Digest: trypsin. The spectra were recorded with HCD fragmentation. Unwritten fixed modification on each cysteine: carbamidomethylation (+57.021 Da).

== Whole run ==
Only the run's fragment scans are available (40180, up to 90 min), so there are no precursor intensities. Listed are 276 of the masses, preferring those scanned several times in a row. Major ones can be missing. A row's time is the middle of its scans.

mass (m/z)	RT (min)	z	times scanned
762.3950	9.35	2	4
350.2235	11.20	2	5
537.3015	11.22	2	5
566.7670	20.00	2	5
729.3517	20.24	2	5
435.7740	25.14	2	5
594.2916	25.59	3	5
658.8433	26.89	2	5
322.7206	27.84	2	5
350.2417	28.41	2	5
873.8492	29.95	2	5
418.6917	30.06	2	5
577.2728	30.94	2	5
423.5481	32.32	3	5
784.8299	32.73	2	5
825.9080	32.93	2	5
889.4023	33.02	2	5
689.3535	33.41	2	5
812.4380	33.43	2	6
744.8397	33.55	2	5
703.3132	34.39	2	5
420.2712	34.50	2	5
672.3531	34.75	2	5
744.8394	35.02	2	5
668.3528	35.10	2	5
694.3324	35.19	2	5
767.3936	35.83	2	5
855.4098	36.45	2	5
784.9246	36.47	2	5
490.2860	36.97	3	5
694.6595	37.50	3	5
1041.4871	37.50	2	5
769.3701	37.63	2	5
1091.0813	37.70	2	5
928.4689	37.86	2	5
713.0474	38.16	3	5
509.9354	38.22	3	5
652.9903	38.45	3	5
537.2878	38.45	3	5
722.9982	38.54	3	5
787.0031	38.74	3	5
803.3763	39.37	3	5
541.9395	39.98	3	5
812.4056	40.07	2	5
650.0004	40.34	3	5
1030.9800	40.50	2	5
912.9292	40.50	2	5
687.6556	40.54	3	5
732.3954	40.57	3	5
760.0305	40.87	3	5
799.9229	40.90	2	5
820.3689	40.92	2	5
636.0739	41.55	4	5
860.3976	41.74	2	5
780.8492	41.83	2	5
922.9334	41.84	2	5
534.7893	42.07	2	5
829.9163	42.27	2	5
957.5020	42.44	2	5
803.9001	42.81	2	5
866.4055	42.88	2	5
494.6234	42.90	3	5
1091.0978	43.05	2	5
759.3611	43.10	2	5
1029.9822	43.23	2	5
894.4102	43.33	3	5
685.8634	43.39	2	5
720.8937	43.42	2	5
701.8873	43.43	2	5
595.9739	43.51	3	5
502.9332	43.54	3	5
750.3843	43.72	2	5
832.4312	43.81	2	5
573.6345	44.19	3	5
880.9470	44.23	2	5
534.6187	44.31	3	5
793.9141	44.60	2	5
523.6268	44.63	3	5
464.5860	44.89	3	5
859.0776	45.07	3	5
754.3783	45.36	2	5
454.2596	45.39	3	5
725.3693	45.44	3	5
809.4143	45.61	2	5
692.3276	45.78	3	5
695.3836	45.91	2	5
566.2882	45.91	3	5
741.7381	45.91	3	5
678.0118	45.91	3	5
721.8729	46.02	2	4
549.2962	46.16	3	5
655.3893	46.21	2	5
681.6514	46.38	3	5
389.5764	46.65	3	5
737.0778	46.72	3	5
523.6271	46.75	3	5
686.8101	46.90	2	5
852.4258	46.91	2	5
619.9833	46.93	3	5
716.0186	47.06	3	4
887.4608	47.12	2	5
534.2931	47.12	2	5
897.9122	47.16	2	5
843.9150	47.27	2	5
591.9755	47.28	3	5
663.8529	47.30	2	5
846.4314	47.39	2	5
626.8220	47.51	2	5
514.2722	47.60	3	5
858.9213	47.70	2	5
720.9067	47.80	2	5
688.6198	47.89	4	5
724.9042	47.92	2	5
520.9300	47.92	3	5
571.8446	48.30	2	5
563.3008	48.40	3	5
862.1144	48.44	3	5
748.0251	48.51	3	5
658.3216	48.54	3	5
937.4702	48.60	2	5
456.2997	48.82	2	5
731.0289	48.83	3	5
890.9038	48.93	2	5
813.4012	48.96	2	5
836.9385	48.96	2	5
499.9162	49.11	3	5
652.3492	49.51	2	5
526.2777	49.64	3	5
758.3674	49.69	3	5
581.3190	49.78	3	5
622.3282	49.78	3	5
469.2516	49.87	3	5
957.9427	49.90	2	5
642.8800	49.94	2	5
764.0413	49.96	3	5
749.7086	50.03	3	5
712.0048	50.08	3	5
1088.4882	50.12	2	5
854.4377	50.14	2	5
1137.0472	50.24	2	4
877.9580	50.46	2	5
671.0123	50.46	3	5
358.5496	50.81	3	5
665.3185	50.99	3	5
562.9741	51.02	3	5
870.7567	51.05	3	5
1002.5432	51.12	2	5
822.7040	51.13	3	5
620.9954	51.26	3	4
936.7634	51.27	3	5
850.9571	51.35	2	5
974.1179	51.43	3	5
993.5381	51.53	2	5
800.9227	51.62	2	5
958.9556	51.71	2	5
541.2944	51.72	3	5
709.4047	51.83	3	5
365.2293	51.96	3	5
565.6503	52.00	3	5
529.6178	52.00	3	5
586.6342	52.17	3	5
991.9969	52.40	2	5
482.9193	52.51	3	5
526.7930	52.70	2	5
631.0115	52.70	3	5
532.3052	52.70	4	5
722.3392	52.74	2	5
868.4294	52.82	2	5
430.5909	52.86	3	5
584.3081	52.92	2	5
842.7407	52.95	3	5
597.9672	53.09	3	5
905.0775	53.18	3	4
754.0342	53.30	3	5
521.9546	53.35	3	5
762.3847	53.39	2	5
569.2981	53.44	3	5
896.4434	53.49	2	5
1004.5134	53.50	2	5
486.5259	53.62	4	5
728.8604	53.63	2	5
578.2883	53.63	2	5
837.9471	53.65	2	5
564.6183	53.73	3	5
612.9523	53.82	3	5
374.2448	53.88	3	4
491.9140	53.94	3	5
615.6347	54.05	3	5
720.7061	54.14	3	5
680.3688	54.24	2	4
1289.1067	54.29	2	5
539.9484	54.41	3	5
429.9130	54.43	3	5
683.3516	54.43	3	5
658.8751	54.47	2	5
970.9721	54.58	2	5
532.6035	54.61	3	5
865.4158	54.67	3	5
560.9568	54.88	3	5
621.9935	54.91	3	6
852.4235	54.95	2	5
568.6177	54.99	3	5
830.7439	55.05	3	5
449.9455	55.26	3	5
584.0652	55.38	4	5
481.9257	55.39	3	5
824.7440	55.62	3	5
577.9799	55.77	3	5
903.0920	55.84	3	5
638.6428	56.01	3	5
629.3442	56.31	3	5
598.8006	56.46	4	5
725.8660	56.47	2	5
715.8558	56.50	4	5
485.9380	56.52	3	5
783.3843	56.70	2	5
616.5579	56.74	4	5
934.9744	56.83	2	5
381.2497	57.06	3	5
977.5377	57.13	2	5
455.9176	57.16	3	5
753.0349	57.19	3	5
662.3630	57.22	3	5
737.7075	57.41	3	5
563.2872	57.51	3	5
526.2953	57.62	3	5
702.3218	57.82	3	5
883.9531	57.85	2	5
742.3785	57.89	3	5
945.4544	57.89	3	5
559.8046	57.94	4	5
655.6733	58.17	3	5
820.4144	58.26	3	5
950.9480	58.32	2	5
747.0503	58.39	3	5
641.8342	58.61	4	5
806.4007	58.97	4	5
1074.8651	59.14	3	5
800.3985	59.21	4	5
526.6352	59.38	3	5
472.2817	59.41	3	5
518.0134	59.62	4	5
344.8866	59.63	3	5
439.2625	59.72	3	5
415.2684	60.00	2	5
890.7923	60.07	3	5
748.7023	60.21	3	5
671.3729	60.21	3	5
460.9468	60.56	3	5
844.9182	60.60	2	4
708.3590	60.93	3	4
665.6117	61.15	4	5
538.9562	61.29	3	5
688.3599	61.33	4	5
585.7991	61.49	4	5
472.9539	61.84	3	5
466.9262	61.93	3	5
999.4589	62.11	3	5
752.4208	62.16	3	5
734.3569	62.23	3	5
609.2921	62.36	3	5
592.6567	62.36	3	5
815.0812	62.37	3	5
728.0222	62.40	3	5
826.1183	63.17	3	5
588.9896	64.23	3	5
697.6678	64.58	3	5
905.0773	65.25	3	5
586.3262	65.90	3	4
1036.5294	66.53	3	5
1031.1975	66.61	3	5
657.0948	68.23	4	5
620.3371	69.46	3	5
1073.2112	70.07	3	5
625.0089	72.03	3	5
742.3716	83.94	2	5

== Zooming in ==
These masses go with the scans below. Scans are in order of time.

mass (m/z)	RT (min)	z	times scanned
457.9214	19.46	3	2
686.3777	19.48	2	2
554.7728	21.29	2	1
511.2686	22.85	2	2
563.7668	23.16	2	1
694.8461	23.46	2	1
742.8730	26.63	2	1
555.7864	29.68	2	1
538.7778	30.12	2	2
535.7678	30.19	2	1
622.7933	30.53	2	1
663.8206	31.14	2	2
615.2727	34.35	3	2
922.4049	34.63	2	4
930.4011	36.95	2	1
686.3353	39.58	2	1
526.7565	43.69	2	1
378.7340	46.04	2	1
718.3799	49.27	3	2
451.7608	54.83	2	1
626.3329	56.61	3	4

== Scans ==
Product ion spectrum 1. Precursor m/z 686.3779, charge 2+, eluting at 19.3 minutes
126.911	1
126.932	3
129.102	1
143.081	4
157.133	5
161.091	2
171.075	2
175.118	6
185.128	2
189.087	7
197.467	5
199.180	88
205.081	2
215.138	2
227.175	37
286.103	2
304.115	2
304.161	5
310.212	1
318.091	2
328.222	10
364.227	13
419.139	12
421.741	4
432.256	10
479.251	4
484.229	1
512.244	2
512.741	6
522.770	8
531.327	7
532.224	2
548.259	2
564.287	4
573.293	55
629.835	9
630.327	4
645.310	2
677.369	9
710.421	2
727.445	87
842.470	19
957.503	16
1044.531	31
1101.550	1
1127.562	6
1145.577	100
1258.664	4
Candidate: LITSDDPVVKER
Confidence in the match: 0.99
Identified fragments:
161.091  int(TS-CO)
171.075  int(TS-H2O)
175.118  y(1)+
189.087  int(TS)
199.180  a(2)+
215.138  int(IT)
227.175  b(2)+
286.103  int(TSD-H2O)
304.115  int(TSD)
304.161  y(2)+
310.212  b(3)-H2O+
318.091  int(SDD)
328.222  b(3)+
364.227  y(6)++
419.139  int(TSDD)
421.741  y(7)++
432.256  y(3)+
479.251  y(8)++
522.770  y(9)++
531.327  y(4)+
564.287  y(10)-H2O++
573.293  y(10)++
629.835  y(11)++
645.310  b(6)+
677.369  parent-H2O++
710.421  y(6)-NH3+
727.445  y(6)+
842.470  y(7)+
957.503  y(8)+
1044.531  y(9)+
1127.562  y(10)-H2O+
1145.577  y(10)+
1258.664  y(11)+

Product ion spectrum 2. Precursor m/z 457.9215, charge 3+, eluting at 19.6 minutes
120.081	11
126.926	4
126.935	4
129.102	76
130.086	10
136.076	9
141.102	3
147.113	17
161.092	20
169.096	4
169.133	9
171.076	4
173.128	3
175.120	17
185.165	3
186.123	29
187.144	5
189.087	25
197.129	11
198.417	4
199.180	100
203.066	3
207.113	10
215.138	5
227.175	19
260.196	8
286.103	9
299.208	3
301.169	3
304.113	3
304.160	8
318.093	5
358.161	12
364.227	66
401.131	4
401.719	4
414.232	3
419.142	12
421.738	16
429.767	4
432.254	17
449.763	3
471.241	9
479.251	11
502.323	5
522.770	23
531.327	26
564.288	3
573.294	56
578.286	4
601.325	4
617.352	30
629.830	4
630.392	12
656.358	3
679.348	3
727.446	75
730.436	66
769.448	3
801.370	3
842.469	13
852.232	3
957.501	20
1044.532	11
Same neutral mass as scan 1, in a different charge state and at about the same time. The peaks in common include scan 1's y(7)+, y(7)++, y(8)+, y(8)++, y(9)+, y(9)++, y(10)++ and y(11)++.
Candidate: LITSDDPVVKER
Confidence in the match: 0.99
Identified fragments:
161.092  int(TS-CO)
169.133  int(PV-CO)
171.076  int(TS-H2O)
175.120  y(1)+
187.144  int(IT-CO)
189.087  int(TS)
197.129  int(PV)
199.180  a(2)+
203.066  int(SD)
215.138  int(IT)
227.175  b(2)+
286.103  int(TSD-H2O)
304.113  int(TSD)
304.160  y(2)+
318.093  int(SDD)
364.227  y(6)++
419.142  int(TSDD)
421.738  y(7)++
432.254  y(3)+
479.251  y(8)++
522.770  y(9)++
531.327  y(4)+
564.288  y(10)-H2O++
573.294  y(10)++
629.830  y(11)++
630.392  y(5)+
727.446  y(6)+
842.469  y(7)+
957.501  y(8)+
1044.532  y(9)+

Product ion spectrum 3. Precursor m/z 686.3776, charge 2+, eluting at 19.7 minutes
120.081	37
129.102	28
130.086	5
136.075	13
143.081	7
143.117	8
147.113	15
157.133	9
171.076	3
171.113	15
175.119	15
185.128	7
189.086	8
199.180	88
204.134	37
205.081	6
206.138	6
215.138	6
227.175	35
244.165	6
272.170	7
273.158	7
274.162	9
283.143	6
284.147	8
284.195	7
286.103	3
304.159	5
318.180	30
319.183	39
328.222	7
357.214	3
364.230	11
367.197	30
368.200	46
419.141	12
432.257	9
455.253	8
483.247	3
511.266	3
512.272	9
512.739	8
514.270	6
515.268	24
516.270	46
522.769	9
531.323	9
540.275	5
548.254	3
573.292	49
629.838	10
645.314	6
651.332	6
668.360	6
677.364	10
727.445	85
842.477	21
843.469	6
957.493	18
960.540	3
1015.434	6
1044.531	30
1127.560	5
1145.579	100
The same precursor as scan 1 and at about the same time. Recurring here: that scan's y(6)++, y(7)+, y(8)+, y(9)+, y(9)++, y(10)+, y(10)++ and y(11)++.
Candidate: LITSDDPVVKER
Confidence in the match: 0.99
Identified fragments:
171.076  int(TS-H2O)
175.119  y(1)+
189.086  int(TS)
199.180  a(2)+
215.138  int(IT)
227.175  b(2)+
304.159  y(2)+
328.222  b(3)+
357.214  int(VKE)
364.230  y(6)++
419.141  int(TSDD)
432.257  y(3)+
512.272  b(5)-H2O+
522.769  y(9)++
531.323  y(4)+
573.292  y(10)++
629.838  y(11)++
645.314  b(6)+
677.364  parent-H2O++
727.445  y(6)+
842.477  y(7)+
957.493  y(8)+
1044.531  y(9)+
1127.560  y(10)-H2O+
1145.579  y(10)+

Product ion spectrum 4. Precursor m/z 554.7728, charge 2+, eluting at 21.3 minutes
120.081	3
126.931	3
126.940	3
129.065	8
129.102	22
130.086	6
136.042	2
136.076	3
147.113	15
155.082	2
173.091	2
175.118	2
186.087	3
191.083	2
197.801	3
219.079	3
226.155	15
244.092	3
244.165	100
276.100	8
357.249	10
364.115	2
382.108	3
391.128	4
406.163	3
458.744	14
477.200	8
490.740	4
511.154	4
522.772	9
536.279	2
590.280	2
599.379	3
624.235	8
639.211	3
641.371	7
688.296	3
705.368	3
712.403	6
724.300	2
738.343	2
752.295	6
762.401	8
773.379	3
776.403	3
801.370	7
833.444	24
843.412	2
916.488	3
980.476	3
Candidate: GAM[+15.9949]AM[+31.9898]EIIPK
Confidence in the match: 0.90
Identified fragments:
129.065  b(2)+
129.102  y(1)-H2O+
130.086  y(1)-NH3+
147.113  y(1)+
191.083  int(AM[+15.9949]-CO)
219.079  int(AM[+15.9949])
226.155  y(2)-H2O+
244.165  y(2)+
276.100  b(3)+
357.249  y(3)+
364.115  int(AM[+31.9898]E)
382.108  int(M[+15.9949]AM[+31.9898])
406.163  int(M[+31.9898]EI)
458.744  y(8)-CH4SO++
477.200  int(AM[+31.9898]EI)
490.740  y(8)++
511.154  int(M[+15.9949]AM[+31.9898]E)
522.772  parent-CH4SO++
599.379  y(5)+
639.211  b(6)+
688.296  b(7)-CH4SO+
724.300  a(7)+
752.295  b(7)+
762.401  y(6)+
833.444  y(7)+
980.476  y(8)+

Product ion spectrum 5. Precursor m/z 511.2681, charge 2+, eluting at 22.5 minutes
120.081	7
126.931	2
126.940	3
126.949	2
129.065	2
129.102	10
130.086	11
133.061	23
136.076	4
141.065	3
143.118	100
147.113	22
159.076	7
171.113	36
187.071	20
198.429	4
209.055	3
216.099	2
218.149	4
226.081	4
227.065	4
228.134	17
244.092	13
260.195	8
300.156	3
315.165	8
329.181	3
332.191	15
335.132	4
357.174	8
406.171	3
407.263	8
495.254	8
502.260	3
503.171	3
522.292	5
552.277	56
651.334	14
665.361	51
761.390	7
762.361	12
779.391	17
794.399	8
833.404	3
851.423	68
Candidate: GLGEIGYNAK
Confidence in the match: 0.99
Identified fragments:
129.102  y(1)-H2O+
130.086  y(1)-NH3+
136.076  Y immonium
143.118  a(2)+
147.113  y(1)+
159.076  int(GE-CO)
171.113  b(2)+
187.071  int(GE)
218.149  y(2)+
228.134  b(3)+
300.156  int(LGE)
315.165  y(3)-NH3+
329.181  a(4)+
332.191  y(3)+
335.132  int(GYN)
357.174  b(4)+
406.171  int(GYNA)
495.254  y(4)+
502.260  parent-H2O++
552.277  y(5)+
665.361  y(6)+
794.399  y(7)+
833.404  y(8)-H2O+
851.423  y(8)+

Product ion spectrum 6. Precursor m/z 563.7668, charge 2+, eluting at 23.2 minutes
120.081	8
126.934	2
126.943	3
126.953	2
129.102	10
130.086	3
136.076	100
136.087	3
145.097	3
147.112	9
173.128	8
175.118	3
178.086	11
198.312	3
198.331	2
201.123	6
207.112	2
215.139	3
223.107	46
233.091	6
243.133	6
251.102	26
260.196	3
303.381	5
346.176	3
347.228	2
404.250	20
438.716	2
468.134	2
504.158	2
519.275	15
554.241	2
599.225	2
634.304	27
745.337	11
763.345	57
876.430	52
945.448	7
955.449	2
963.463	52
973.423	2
Candidate: YSIEDDGSLK
Confidence in the match: 0.99
Identified fragments:
129.102  y(1)-H2O+
130.086  y(1)-NH3+
136.076  Y immonium
147.112  y(1)+
173.128  int(SI-CO)
201.123  int(SI)
215.139  int(IE-CO)
223.107  a(2)+
233.091  b(2)-H2O+
243.133  int(IE)
251.102  b(2)+
260.196  y(2)+
346.176  b(3)-H2O+
347.228  y(3)+
404.250  y(4)+
438.716  y(8)++
519.275  y(5)+
634.304  y(6)+
745.337  y(7)-H2O+
763.345  y(7)+
876.430  y(8)+
945.448  y(9)-H2O+
963.463  y(9)+

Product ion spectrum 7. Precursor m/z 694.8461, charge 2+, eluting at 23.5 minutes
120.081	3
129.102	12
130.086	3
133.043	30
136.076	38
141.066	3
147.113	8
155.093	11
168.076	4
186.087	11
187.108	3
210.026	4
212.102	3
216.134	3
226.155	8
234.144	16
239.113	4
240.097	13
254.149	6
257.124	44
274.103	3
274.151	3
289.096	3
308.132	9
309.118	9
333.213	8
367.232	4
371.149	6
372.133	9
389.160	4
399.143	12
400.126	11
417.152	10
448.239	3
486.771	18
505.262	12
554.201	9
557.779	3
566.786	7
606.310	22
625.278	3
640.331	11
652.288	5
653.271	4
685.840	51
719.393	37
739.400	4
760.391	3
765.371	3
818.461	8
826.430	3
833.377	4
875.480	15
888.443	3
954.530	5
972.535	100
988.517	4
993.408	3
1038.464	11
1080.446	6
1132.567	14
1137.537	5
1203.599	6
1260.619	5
Candidate: QGACPGVLTGDVSK
Confidence in the match: 0.99
Identified fragments:
129.102  y(1)-H2O+
130.086  y(1)-NH3+
133.043  C(cam) immonium
147.113  y(1)+
168.076  b(2)-H2O+
186.087  b(2)+
187.108  int(VS)
216.134  y(2)-H2O+
234.144  y(2)+
239.113  b(3)-H2O+
240.097  b(3)-NH3+
254.149  int(PGV)
257.124  b(3)+
274.103  int(TGD)
289.096  int(GAC)
333.213  y(3)+
367.232  int(PGVL)
389.160  a(4)+
399.143  b(4)-H2O+
400.126  b(4)-NH3+
417.152  b(4)+
448.239  y(4)+
486.771  y(10)++
505.262  y(5)+
554.201  b(6)-NH3+
557.779  y(11)-H2O++
566.786  y(11)++
606.310  y(6)+
652.288  b(7)-H2O+
653.271  b(7)-NH3+
685.840  parent-H2O++
719.393  y(7)+
765.371  b(8)-H2O+
818.461  y(8)+
875.480  y(9)+
954.530  y(10)-H2O+
972.535  y(10)+
1038.464  b(11)-H2O+
1132.567  y(11)+
1137.537  b(12)-H2O+
1203.599  y(12)+
1260.619  y(13)+

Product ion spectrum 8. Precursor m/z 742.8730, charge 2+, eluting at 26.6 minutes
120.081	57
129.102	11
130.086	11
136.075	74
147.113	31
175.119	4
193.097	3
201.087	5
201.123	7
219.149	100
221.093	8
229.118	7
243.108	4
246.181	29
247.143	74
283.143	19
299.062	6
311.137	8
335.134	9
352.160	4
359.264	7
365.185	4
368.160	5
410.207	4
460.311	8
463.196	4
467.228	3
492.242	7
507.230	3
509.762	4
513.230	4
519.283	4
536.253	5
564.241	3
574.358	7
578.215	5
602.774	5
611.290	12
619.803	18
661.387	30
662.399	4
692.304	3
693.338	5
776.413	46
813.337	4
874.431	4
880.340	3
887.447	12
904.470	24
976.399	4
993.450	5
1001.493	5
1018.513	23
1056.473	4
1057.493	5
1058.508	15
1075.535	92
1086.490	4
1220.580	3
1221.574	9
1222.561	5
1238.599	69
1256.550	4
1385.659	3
Candidate: VFYGNQDSNTIVK
Confidence in the match: 0.99
Identified fragments:
120.081  F immonium
129.102  y(1)-H2O+
130.086  y(1)-NH3+
136.075  Y immonium
147.113  y(1)+
193.097  int(YG-CO)
219.149  a(2)+
221.093  int(YG)
243.108  int(NQ)
246.181  y(2)+
247.143  b(2)+
283.143  int(FY-CO)
311.137  int(FY)
335.134  int(YGN)
359.264  y(3)+
368.160  int(FYG)
410.207  b(3)+
460.311  y(4)+
463.196  int(YGNQ)
467.228  b(4)+
509.762  y(9)++
564.241  b(5)-NH3+
574.358  y(5)+
611.290  y(11)-NH3++
619.803  y(11)++
661.387  y(6)+
692.304  b(6)-NH3+
693.338  y(12)++
776.413  y(7)+
887.447  y(8)-NH3+
904.470  y(8)+
1001.493  y(9)-NH3+
1018.513  y(9)+
1058.508  y(10)-NH3+
1075.535  y(10)+
1220.580  y(11)-H2O+
1238.599  y(11)+
1385.659  y(12)+

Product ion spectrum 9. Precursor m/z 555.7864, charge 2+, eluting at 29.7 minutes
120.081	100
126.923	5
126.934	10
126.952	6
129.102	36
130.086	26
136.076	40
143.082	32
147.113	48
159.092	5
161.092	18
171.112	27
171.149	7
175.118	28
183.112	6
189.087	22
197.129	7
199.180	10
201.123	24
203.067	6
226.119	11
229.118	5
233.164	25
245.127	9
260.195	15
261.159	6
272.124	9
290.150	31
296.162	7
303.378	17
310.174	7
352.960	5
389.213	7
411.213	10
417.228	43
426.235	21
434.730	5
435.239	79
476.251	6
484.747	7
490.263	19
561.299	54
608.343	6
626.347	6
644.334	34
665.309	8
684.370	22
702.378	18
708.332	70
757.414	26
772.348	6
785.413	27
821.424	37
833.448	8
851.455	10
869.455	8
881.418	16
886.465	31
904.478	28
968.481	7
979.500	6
Candidate: AAFLM[+15.9949]ASIDR
Confidence in the match: 0.45
Also possible: AAFLM[+15.9949]ATVDR (0.40)
The evidence is split between these peptides.
Identified fragments, assuming the first:
120.081  F immonium
143.082  b(2)+
175.118  y(1)+
290.150  b(3)+
411.213  y(7)++
484.747  y(8)++
490.263  y(4)+
561.299  y(5)+
644.334  y(6)-CH4SO+
708.332  b(7)+
821.424  b(8)+
968.481  y(8)+

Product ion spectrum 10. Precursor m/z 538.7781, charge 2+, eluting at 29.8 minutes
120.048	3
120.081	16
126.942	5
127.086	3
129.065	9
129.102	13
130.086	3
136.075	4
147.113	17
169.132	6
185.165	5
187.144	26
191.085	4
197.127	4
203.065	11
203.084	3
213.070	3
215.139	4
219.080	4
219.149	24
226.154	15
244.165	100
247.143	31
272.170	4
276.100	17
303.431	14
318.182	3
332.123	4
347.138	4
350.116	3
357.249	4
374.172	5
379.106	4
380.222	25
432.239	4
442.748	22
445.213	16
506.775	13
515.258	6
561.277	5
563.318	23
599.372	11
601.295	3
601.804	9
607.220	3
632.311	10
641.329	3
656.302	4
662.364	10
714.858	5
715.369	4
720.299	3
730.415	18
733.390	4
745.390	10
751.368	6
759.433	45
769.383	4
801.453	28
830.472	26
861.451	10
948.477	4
Against scan 4, this peptide measures about 31.99 Da lighter. Shared peaks include scan 4's b(2)+, b(3)+, y(1)+, y(2)+, y(3)+ and y(5)+. Shifted by that mass: scan 4's b(6)+ to 607.220, b(7)+ to 720.299, y(6)+ to 730.415, y(7)+ to 801.453, y(8)+ to 948.477.
Candidate: GAM[+15.9949]AMEIIPK
Confidence in the match: 0.99
Identified fragments:
129.065  b(2)+
129.102  y(1)-H2O+
130.086  y(1)-NH3+
147.113  y(1)+
226.154  y(2)-H2O+
244.165  y(2)+
276.100  b(3)+
347.138  b(4)+
357.249  y(3)+
374.172  int(MEI)
445.213  int(AMEI)
506.775  parent-CH4SO++
599.372  y(5)+
607.220  b(6)+
656.302  b(7)-CH4SO+
720.299  b(7)+
730.415  y(6)+
801.453  y(7)+
948.477  y(8)+

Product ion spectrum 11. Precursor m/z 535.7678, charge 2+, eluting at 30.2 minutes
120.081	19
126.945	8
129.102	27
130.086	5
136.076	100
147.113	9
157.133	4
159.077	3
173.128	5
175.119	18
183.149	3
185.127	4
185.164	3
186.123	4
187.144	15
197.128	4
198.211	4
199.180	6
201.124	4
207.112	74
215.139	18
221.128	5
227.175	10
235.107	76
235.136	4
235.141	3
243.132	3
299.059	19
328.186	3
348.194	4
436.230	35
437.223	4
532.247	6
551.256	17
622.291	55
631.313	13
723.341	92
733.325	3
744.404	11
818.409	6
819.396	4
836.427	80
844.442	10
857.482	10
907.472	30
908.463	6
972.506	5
Candidate: YALTADFNR
Confidence in the match: 0.99
Identified fragments:
120.081  F immonium
136.076  Y immonium
157.133  int(AL-CO)
175.119  y(1)+
185.127  int(AL)
187.144  int(LT-CO)
197.128  int(LT-H2O)
207.112  a(2)+
215.139  int(LT)
235.107  b(2)+
348.194  b(3)+
436.230  y(3)+
551.256  y(4)+
622.291  y(5)+
723.341  y(6)+
818.409  y(7)-H2O+
819.396  y(7)-NH3+
836.427  y(7)+

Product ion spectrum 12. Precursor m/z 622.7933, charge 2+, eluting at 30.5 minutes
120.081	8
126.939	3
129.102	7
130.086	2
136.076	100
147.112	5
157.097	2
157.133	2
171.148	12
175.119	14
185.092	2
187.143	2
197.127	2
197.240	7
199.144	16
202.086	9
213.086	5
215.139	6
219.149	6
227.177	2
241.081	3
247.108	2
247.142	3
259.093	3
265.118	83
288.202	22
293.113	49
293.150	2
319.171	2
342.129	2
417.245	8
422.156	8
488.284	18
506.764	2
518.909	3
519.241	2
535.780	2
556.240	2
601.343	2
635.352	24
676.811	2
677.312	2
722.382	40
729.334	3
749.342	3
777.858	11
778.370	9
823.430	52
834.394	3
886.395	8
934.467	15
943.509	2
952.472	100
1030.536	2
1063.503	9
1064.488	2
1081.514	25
Candidate: YEETSFAELR
Confidence in the match: 0.99
Identified fragments:
120.081  F immonium
136.076  Y immonium
175.119  y(1)+
241.081  int(EE-H2O)
259.093  int(EE)
265.118  a(2)+
288.202  y(2)+
293.113  b(2)+
417.245  y(3)+
422.156  b(3)+
488.284  y(4)+
635.352  y(5)+
722.382  y(6)+
823.430  y(7)+
934.467  y(8)-H2O+
952.472  y(8)+
1063.503  y(9)-H2O+
1064.488  y(9)-NH3+
1081.514  y(9)+

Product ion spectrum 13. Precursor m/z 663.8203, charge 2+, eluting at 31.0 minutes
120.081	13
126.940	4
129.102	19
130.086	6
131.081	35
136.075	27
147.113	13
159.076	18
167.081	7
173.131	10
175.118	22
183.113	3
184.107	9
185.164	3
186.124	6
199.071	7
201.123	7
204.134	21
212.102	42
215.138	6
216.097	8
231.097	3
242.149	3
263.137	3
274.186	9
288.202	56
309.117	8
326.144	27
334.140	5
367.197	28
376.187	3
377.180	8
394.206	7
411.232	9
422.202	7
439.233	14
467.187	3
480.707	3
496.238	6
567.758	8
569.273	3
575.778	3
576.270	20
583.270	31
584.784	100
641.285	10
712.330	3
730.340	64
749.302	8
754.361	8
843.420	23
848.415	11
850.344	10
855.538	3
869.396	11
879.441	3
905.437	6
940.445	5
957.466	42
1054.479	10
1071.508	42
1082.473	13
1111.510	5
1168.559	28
Candidate: SAPNNLFSEYGK
Confidence in the match: 0.99
Identified fragments:
120.081  F immonium
129.102  y(1)-H2O+
130.086  y(1)-NH3+
131.081  a(2)+
136.075  Y immonium
147.113  y(1)+
159.076  b(2)+
184.107  int(PN-CO)
186.124  y(2)-H2O+
204.134  y(2)+
212.102  int(PN)
326.144  int(PNN)
367.197  y(3)+
467.187  b(5)-NH3+
496.238  y(4)+
575.778  y(10)-H2O++
576.270  y(10)-NH3++
583.270  y(5)+
584.784  y(10)++
712.330  y(6)-H2O+
730.340  y(6)+
843.420  y(7)+
940.445  y(8)-NH3+
957.466  y(8)+
1054.479  y(9)-NH3+
1071.508  y(9)+
1168.559  y(10)+

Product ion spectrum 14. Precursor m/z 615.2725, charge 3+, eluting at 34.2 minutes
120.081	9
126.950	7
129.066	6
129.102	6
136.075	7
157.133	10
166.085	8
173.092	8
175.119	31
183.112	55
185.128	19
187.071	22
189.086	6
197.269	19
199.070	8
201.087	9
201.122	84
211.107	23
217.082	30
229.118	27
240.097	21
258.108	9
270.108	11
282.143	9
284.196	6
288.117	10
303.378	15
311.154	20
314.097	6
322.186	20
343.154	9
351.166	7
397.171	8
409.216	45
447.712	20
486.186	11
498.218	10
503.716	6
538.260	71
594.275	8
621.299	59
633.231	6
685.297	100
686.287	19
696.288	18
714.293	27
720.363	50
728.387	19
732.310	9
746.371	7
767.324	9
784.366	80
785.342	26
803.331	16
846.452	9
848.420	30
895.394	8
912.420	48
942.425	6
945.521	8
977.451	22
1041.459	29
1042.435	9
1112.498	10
Candidate: EVADTDTAEQVM[+15.9949]ESFR
Confidence in the match: 0.99
Identified fragments:
120.081  F immonium
173.092  int(TA)
175.119  y(1)+
187.071  int(AD)
189.086  int(DT-CO)
199.070  int(DT-H2O)
201.087  int(AE)
201.122  a(2)+
211.107  b(2)-H2O+
217.082  int(DT)
229.118  b(2)+
240.097  int(EQ-H2O)
258.108  int(EQ)
270.108  int(ADT-H2O)
282.143  b(3)-H2O+
288.117  int(ADT)
311.154  y(5)-CH4SO++
322.186  y(2)+
343.154  y(5)++
397.171  b(4)-H2O+
409.216  y(3)+
447.712  y(7)-H2O++
498.218  b(5)-H2O+
538.260  y(4)+
621.299  y(5)-CH4SO+
685.297  y(5)+
714.293  b(7)-H2O+
720.363  y(6)-CH4SO+
732.310  b(7)+
767.324  y(6)-NH3+
784.366  y(6)+
785.342  b(8)-H2O+
803.331  b(8)+
848.420  y(7)-CH4SO+
895.394  y(7)-NH3+
912.420  y(7)+
1041.459  y(8)+
1042.435  b(10)-H2O+
1112.498  y(9)+

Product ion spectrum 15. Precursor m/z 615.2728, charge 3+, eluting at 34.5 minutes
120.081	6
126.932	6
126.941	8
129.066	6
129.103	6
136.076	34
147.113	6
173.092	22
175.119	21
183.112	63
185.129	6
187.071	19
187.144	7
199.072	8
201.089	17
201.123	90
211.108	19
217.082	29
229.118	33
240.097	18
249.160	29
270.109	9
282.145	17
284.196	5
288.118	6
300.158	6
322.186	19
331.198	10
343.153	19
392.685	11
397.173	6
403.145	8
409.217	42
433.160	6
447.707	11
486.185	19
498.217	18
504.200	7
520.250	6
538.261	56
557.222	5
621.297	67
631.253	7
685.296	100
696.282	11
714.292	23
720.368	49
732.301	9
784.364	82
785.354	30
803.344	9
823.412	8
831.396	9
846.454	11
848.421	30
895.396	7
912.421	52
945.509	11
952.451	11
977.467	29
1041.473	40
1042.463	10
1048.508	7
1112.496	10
The same precursor as scan 14 and at about the same time. Recurring here: that scan's y(3)+, y(4)+, y(5)+, y(5)++, y(6)+, y(7)+, y(8)+ and y(9)+.
Candidate: EVADTDTAEQVM[+15.9949]ESFR
Confidence in the match: 0.99
Identified fragments:
120.081  F immonium
173.092  int(TA)
175.119  y(1)+
187.071  int(AD)
199.072  int(DT-H2O)
201.089  int(AE)
201.123  a(2)+
211.108  b(2)-H2O+
217.082  int(DT)
229.118  b(2)+
270.109  int(ADT-H2O)
282.145  b(3)-H2O+
288.118  int(ADT)
300.158  b(3)+
322.186  y(2)+
343.153  y(5)++
392.685  y(6)++
397.173  b(4)-H2O+
403.145  int(ADTD)
409.217  y(3)+
447.707  y(7)-H2O++
498.217  b(5)-H2O+
520.250  y(4)-H2O+
538.261  y(4)+
621.297  y(5)-CH4SO+
631.253  b(6)+
685.296  y(5)+
714.292  b(7)-H2O+
720.368  y(6)-CH4SO+
732.301  b(7)+
784.364  y(6)+
803.344  b(8)+
848.421  y(7)-CH4SO+
895.396  y(7)-NH3+
912.421  y(7)+
977.467  y(8)-CH4SO+
1041.473  y(8)+
1048.508  y(9)-CH4SO+
1112.496  y(9)+

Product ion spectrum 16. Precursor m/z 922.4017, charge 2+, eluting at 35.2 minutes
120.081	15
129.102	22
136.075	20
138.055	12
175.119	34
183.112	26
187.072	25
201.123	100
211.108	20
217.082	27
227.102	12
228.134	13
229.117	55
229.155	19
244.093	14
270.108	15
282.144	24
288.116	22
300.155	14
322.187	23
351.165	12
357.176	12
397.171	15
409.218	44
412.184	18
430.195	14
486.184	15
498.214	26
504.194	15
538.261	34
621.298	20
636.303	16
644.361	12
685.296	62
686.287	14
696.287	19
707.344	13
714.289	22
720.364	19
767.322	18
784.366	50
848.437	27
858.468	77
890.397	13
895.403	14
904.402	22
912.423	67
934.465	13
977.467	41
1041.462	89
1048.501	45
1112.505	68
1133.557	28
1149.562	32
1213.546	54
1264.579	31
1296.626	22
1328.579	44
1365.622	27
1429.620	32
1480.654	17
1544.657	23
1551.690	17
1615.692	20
Same neutral mass as scan 14, in a different charge state. Shared peaks include scan 14's y(2)+, y(3)+, y(4)+, y(5)+, y(6)+, y(7)+, y(8)+ and y(9)+.
Candidate: EVADTDTAEQVM[+15.9949]ESFR
Confidence in the match: 0.99
Identified fragments:
120.081  F immonium
175.119  y(1)+
187.072  int(AD)
201.123  a(2)+
211.108  b(2)-H2O+
217.082  int(DT)
228.134  int(QV)
229.117  b(2)+
270.108  int(ADT-H2O)
282.144  b(3)-H2O+
288.116  int(ADT)
300.155  b(3)+
322.187  y(2)+
357.176  int(EQV)
397.171  b(4)-H2O+
409.218  y(3)+
430.195  int(TAEQ)
498.214  b(5)-H2O+
538.261  y(4)+
621.298  y(5)-CH4SO+
685.296  y(5)+
714.289  b(7)-H2O+
720.364  y(6)-CH4SO+
784.366  y(6)+
890.397  parent-CH4SO++
895.403  y(7)-NH3+
912.423  y(7)+
977.467  y(8)-CH4SO+
1041.462  y(8)+
1048.501  y(9)-CH4SO+
1112.505  y(9)+
1213.546  y(10)+
1264.579  y(11)-CH4SO+
1328.579  y(11)+
1365.622  y(12)-CH4SO+
1429.620  y(12)+
1480.654  y(13)-CH4SO+
1544.657  y(13)+
1551.690  y(14)-CH4SO+
1615.692  y(14)+

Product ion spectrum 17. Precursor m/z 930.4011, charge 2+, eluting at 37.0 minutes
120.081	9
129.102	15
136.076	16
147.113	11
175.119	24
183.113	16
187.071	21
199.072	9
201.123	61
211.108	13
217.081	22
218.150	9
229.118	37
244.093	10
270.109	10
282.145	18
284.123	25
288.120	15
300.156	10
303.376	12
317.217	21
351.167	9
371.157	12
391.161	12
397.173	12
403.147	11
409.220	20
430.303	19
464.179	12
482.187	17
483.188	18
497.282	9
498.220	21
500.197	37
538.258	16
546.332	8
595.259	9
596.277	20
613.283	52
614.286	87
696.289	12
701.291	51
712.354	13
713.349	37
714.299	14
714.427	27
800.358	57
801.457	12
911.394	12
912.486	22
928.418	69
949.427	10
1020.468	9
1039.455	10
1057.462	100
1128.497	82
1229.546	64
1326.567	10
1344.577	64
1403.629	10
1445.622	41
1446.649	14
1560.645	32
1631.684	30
Against scan 15, the neutral mass is about 15.99 Da heavier. Shared peaks include that scan's b(2)+, b(3)+, y(1)+, y(3)+ and y(4)+. Shifted by that mass: that scan's y(5)+ to 701.291, y(6)+ to 800.358, y(7)+ to 928.418, y(8)+ to 1057.462, y(9)+ to 1128.497.
Candidate: EVADTDTAEQVM[+31.9898]ESFR
Confidence in the match: 0.90
Identified fragments:
120.081  F immonium
175.119  y(1)+
187.071  int(AD)
199.072  int(DT-H2O)
201.123  a(2)+
211.108  b(2)-H2O+
217.081  int(DT)
229.118  b(2)+
270.109  int(ADT-H2O)
282.145  b(3)-H2O+
288.120  int(ADT)
300.156  b(3)+
391.161  int(QVM[+31.9898])
397.173  b(4)-H2O+
403.147  int(ADTD)
409.220  y(3)+
498.220  b(5)-H2O+
538.258  y(4)+
701.291  y(5)+
714.299  b(7)-H2O+
800.358  y(6)+
911.394  y(7)-NH3+
928.418  y(7)+
1039.455  y(8)-H2O+
1057.462  y(8)+
1128.497  y(9)+
1229.546  y(10)+
1326.567  y(11)-H2O+
1344.577  y(11)+
1445.622  y(12)+
1560.645  y(13)+
1631.684  y(14)+

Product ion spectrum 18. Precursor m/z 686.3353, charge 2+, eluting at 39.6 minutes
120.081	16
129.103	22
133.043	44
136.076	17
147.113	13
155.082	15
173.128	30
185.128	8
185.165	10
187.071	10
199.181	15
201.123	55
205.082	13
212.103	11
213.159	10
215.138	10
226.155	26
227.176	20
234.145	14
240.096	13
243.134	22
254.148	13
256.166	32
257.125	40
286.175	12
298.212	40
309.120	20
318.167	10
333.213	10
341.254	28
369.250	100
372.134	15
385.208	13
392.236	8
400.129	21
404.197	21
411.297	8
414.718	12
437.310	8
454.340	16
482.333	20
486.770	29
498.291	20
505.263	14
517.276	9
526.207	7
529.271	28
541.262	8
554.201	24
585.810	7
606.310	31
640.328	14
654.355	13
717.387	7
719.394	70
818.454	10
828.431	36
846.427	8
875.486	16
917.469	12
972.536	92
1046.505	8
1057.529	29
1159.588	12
Relative to scan 7, this peptide measures about 17.02 Da lighter. Shared peaks include scan 7's y(3)+, y(5)+, y(6)+, y(7)+, y(8)+, y(9)+, y(10)+ and y(10)++. Shifted by that mass: scan 7's b(3)+ to 240.096, b(4)+ to 400.129.
Candidate: [-17.0265]-QGACPGVLTGDVSK
Confidence in the match: 0.99
Identified fragments:
129.103  y(1)-H2O+
133.043  C(cam) immonium
147.113  y(1)+
212.103  a(3)+
234.145  y(2)+
240.096  b(3)+
254.148  int(PGV)
333.213  y(3)+
372.134  a(4)+
400.129  b(4)+
486.770  y(10)++
505.263  y(5)+
526.207  a(6)+
554.201  b(6)+
606.310  y(6)+
719.394  y(7)+
818.454  y(8)+
875.486  y(9)+
972.536  y(10)+

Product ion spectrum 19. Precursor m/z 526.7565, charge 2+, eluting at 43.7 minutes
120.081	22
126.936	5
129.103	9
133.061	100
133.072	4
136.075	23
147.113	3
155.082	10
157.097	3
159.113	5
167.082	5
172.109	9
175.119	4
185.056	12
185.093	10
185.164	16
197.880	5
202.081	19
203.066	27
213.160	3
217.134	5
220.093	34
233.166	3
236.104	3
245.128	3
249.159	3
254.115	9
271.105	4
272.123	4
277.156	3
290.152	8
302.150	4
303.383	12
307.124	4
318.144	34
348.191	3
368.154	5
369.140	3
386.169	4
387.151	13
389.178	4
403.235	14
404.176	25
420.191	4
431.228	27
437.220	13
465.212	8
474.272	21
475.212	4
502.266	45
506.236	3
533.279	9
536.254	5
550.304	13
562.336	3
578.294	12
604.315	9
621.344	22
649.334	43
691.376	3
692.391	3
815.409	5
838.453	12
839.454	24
Candidate: FPGYLAPSSN
Confidence in the match: 0.99
Identified fragments:
120.081  F immonium
133.061  y(1)+
136.075  Y immonium
155.082  int(PG)
157.097  int(PS-CO)
167.082  int(PS-H2O)
185.093  int(PS)
202.081  y(2)-H2O+
203.066  y(2)-NH3+
217.134  a(2)+
220.093  y(2)+
245.128  b(2)+
249.159  int(YL-CO)
254.115  int(PSS-H2O)
272.123  int(PSS)
277.156  int(YL)
302.150  b(3)+
307.124  y(3)+
318.144  int(PGY)
348.191  int(YLA)
386.169  y(4)-H2O+
387.151  y(4)-NH3+
404.176  y(4)+
431.228  int(PGYL)
437.220  a(4)+
465.212  b(4)+
475.212  y(5)+
502.266  int(PGYLA)
550.304  a(5)+
578.294  b(5)+
649.334  b(6)+
815.409  b(8)-H2O+

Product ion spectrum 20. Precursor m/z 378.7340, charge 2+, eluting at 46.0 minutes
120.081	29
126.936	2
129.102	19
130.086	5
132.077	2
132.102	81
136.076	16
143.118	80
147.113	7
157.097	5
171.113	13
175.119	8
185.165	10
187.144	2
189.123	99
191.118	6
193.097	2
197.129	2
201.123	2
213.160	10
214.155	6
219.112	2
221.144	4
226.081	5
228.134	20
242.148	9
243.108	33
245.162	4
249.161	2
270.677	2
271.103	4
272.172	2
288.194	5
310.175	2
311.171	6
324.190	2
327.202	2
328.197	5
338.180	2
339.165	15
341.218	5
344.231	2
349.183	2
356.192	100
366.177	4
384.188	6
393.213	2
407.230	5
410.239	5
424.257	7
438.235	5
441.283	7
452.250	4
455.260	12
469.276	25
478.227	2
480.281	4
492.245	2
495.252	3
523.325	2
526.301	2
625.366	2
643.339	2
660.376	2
Candidate: INQLVGL
Confidence in the match: 0.90
Identified fragments:
129.102  int(VG-CO)
132.102  y(1)+
157.097  int(VG)
171.113  y(2)-H2O+
185.165  int(LV-CO)
189.123  y(2)+
213.160  int(LV)
214.155  int(QL-CO)
228.134  b(2)+
242.148  int(QL)
243.108  int(NQ)
288.194  y(3)+
328.197  a(3)+
338.180  b(3)-H2O+
339.165  b(3)-NH3+
341.218  int(QLV)
356.192  b(3)+
441.283  a(4)+
452.250  b(4)-NH3+
455.260  int(NQLV)
469.276  b(4)+
625.366  b(6)+

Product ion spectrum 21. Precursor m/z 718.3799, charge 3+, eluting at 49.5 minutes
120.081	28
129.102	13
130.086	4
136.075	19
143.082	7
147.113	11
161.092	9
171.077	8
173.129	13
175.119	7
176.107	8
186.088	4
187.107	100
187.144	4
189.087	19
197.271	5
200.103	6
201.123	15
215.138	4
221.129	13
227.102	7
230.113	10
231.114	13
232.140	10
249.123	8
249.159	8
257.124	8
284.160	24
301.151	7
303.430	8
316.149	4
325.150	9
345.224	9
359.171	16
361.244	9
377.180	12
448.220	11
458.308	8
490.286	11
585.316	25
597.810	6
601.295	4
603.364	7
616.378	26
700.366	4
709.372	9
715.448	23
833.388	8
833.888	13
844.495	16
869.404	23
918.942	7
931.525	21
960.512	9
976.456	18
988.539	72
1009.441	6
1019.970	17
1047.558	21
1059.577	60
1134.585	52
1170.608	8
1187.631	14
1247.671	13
Candidate: unidentified

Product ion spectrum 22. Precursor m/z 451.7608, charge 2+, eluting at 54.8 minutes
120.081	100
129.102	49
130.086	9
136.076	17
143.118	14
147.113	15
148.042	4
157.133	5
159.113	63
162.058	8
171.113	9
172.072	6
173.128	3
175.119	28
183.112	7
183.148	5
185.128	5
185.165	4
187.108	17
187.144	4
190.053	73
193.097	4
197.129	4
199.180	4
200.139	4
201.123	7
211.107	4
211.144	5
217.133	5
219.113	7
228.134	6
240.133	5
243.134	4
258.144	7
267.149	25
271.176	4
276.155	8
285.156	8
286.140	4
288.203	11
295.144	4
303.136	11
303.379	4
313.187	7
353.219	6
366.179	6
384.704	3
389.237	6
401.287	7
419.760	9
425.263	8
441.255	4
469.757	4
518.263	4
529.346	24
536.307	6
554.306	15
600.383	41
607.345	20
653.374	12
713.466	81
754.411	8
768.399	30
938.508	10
Candidate: [+42.0106]-M[+15.9949]LAQILR
Confidence in the match: 0.99
Identified fragments:
162.058  a(1)+
175.119  y(1)+
190.053  b(1)+
271.176  y(2)-NH3+
288.203  y(2)+
303.136  b(2)+
313.187  int(LAQ)
401.287  y(3)+
419.760  parent-CH4SO++
529.346  y(4)+
600.383  y(5)+
713.466  y(6)+
Another precursor seems to contribute: FFAFIEK (2+), giving y(1)+ 147.113, y(2)+ 276.155, b(2)+ 295.144, b(3)+ 366.179, y(3)+ 389.237, y(4)+ 536.307, y(5)+ 607.345, y(6)+ 754.411

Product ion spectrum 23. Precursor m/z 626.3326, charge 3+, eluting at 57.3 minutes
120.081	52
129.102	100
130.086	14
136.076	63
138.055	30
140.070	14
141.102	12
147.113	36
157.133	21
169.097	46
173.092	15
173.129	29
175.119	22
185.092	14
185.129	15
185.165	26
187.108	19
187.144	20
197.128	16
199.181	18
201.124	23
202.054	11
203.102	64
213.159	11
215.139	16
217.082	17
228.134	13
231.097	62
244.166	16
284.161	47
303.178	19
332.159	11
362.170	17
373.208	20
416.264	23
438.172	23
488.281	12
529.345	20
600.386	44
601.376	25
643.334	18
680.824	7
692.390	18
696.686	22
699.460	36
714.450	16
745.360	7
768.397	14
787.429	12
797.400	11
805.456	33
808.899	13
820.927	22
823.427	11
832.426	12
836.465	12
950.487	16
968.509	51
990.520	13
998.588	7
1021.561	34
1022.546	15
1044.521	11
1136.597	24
Candidate: AM[+15.9949]QGSGSDKDAIVAILGAR picked at isotope +1
Confidence in the match: 0.85
Identified fragments:
175.119  y(1)+
303.178  y(3)+
416.264  y(4)+
529.345  y(5)+
600.386  y(6)+
699.460  y(7)+
820.927  y(17)-NH3++
998.588  y(10)+

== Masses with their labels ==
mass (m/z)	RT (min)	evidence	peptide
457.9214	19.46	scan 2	LITSDDPVVKER
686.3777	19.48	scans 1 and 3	LITSDDPVVKER
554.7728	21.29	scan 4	GAM[+15.9949]AM[+31.9898]EIIPK
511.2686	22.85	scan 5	GLGEIGYNAK
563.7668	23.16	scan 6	YSIEDDGSLK
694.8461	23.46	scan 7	QGACPGVLTGDVSK
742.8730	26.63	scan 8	VFYGNQDSNTIVK
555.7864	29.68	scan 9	AAFLM[+15.9949]ASIDR (only a guess)
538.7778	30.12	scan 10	GAM[+15.9949]AMEIIPK
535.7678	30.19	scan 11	YALTADFNR
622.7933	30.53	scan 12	YEETSFAELR
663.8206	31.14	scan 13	SAPNNLFSEYGK
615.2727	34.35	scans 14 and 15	EVADTDTAEQVM[+15.9949]ESFR
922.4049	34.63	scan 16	EVADTDTAEQVM[+15.9949]ESFR
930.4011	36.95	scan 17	EVADTDTAEQVM[+31.9898]ESFR
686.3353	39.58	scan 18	[-17.0265]-QGACPGVLTGDVSK
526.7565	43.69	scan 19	FPGYLAPSSN
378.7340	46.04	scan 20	INQLVGL
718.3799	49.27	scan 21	unknown
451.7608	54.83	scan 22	[+42.0106]-M[+15.9949]LAQILR
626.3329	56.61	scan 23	AM[+15.9949]QGSGSDKDAIVAILGAR picked at isotope +1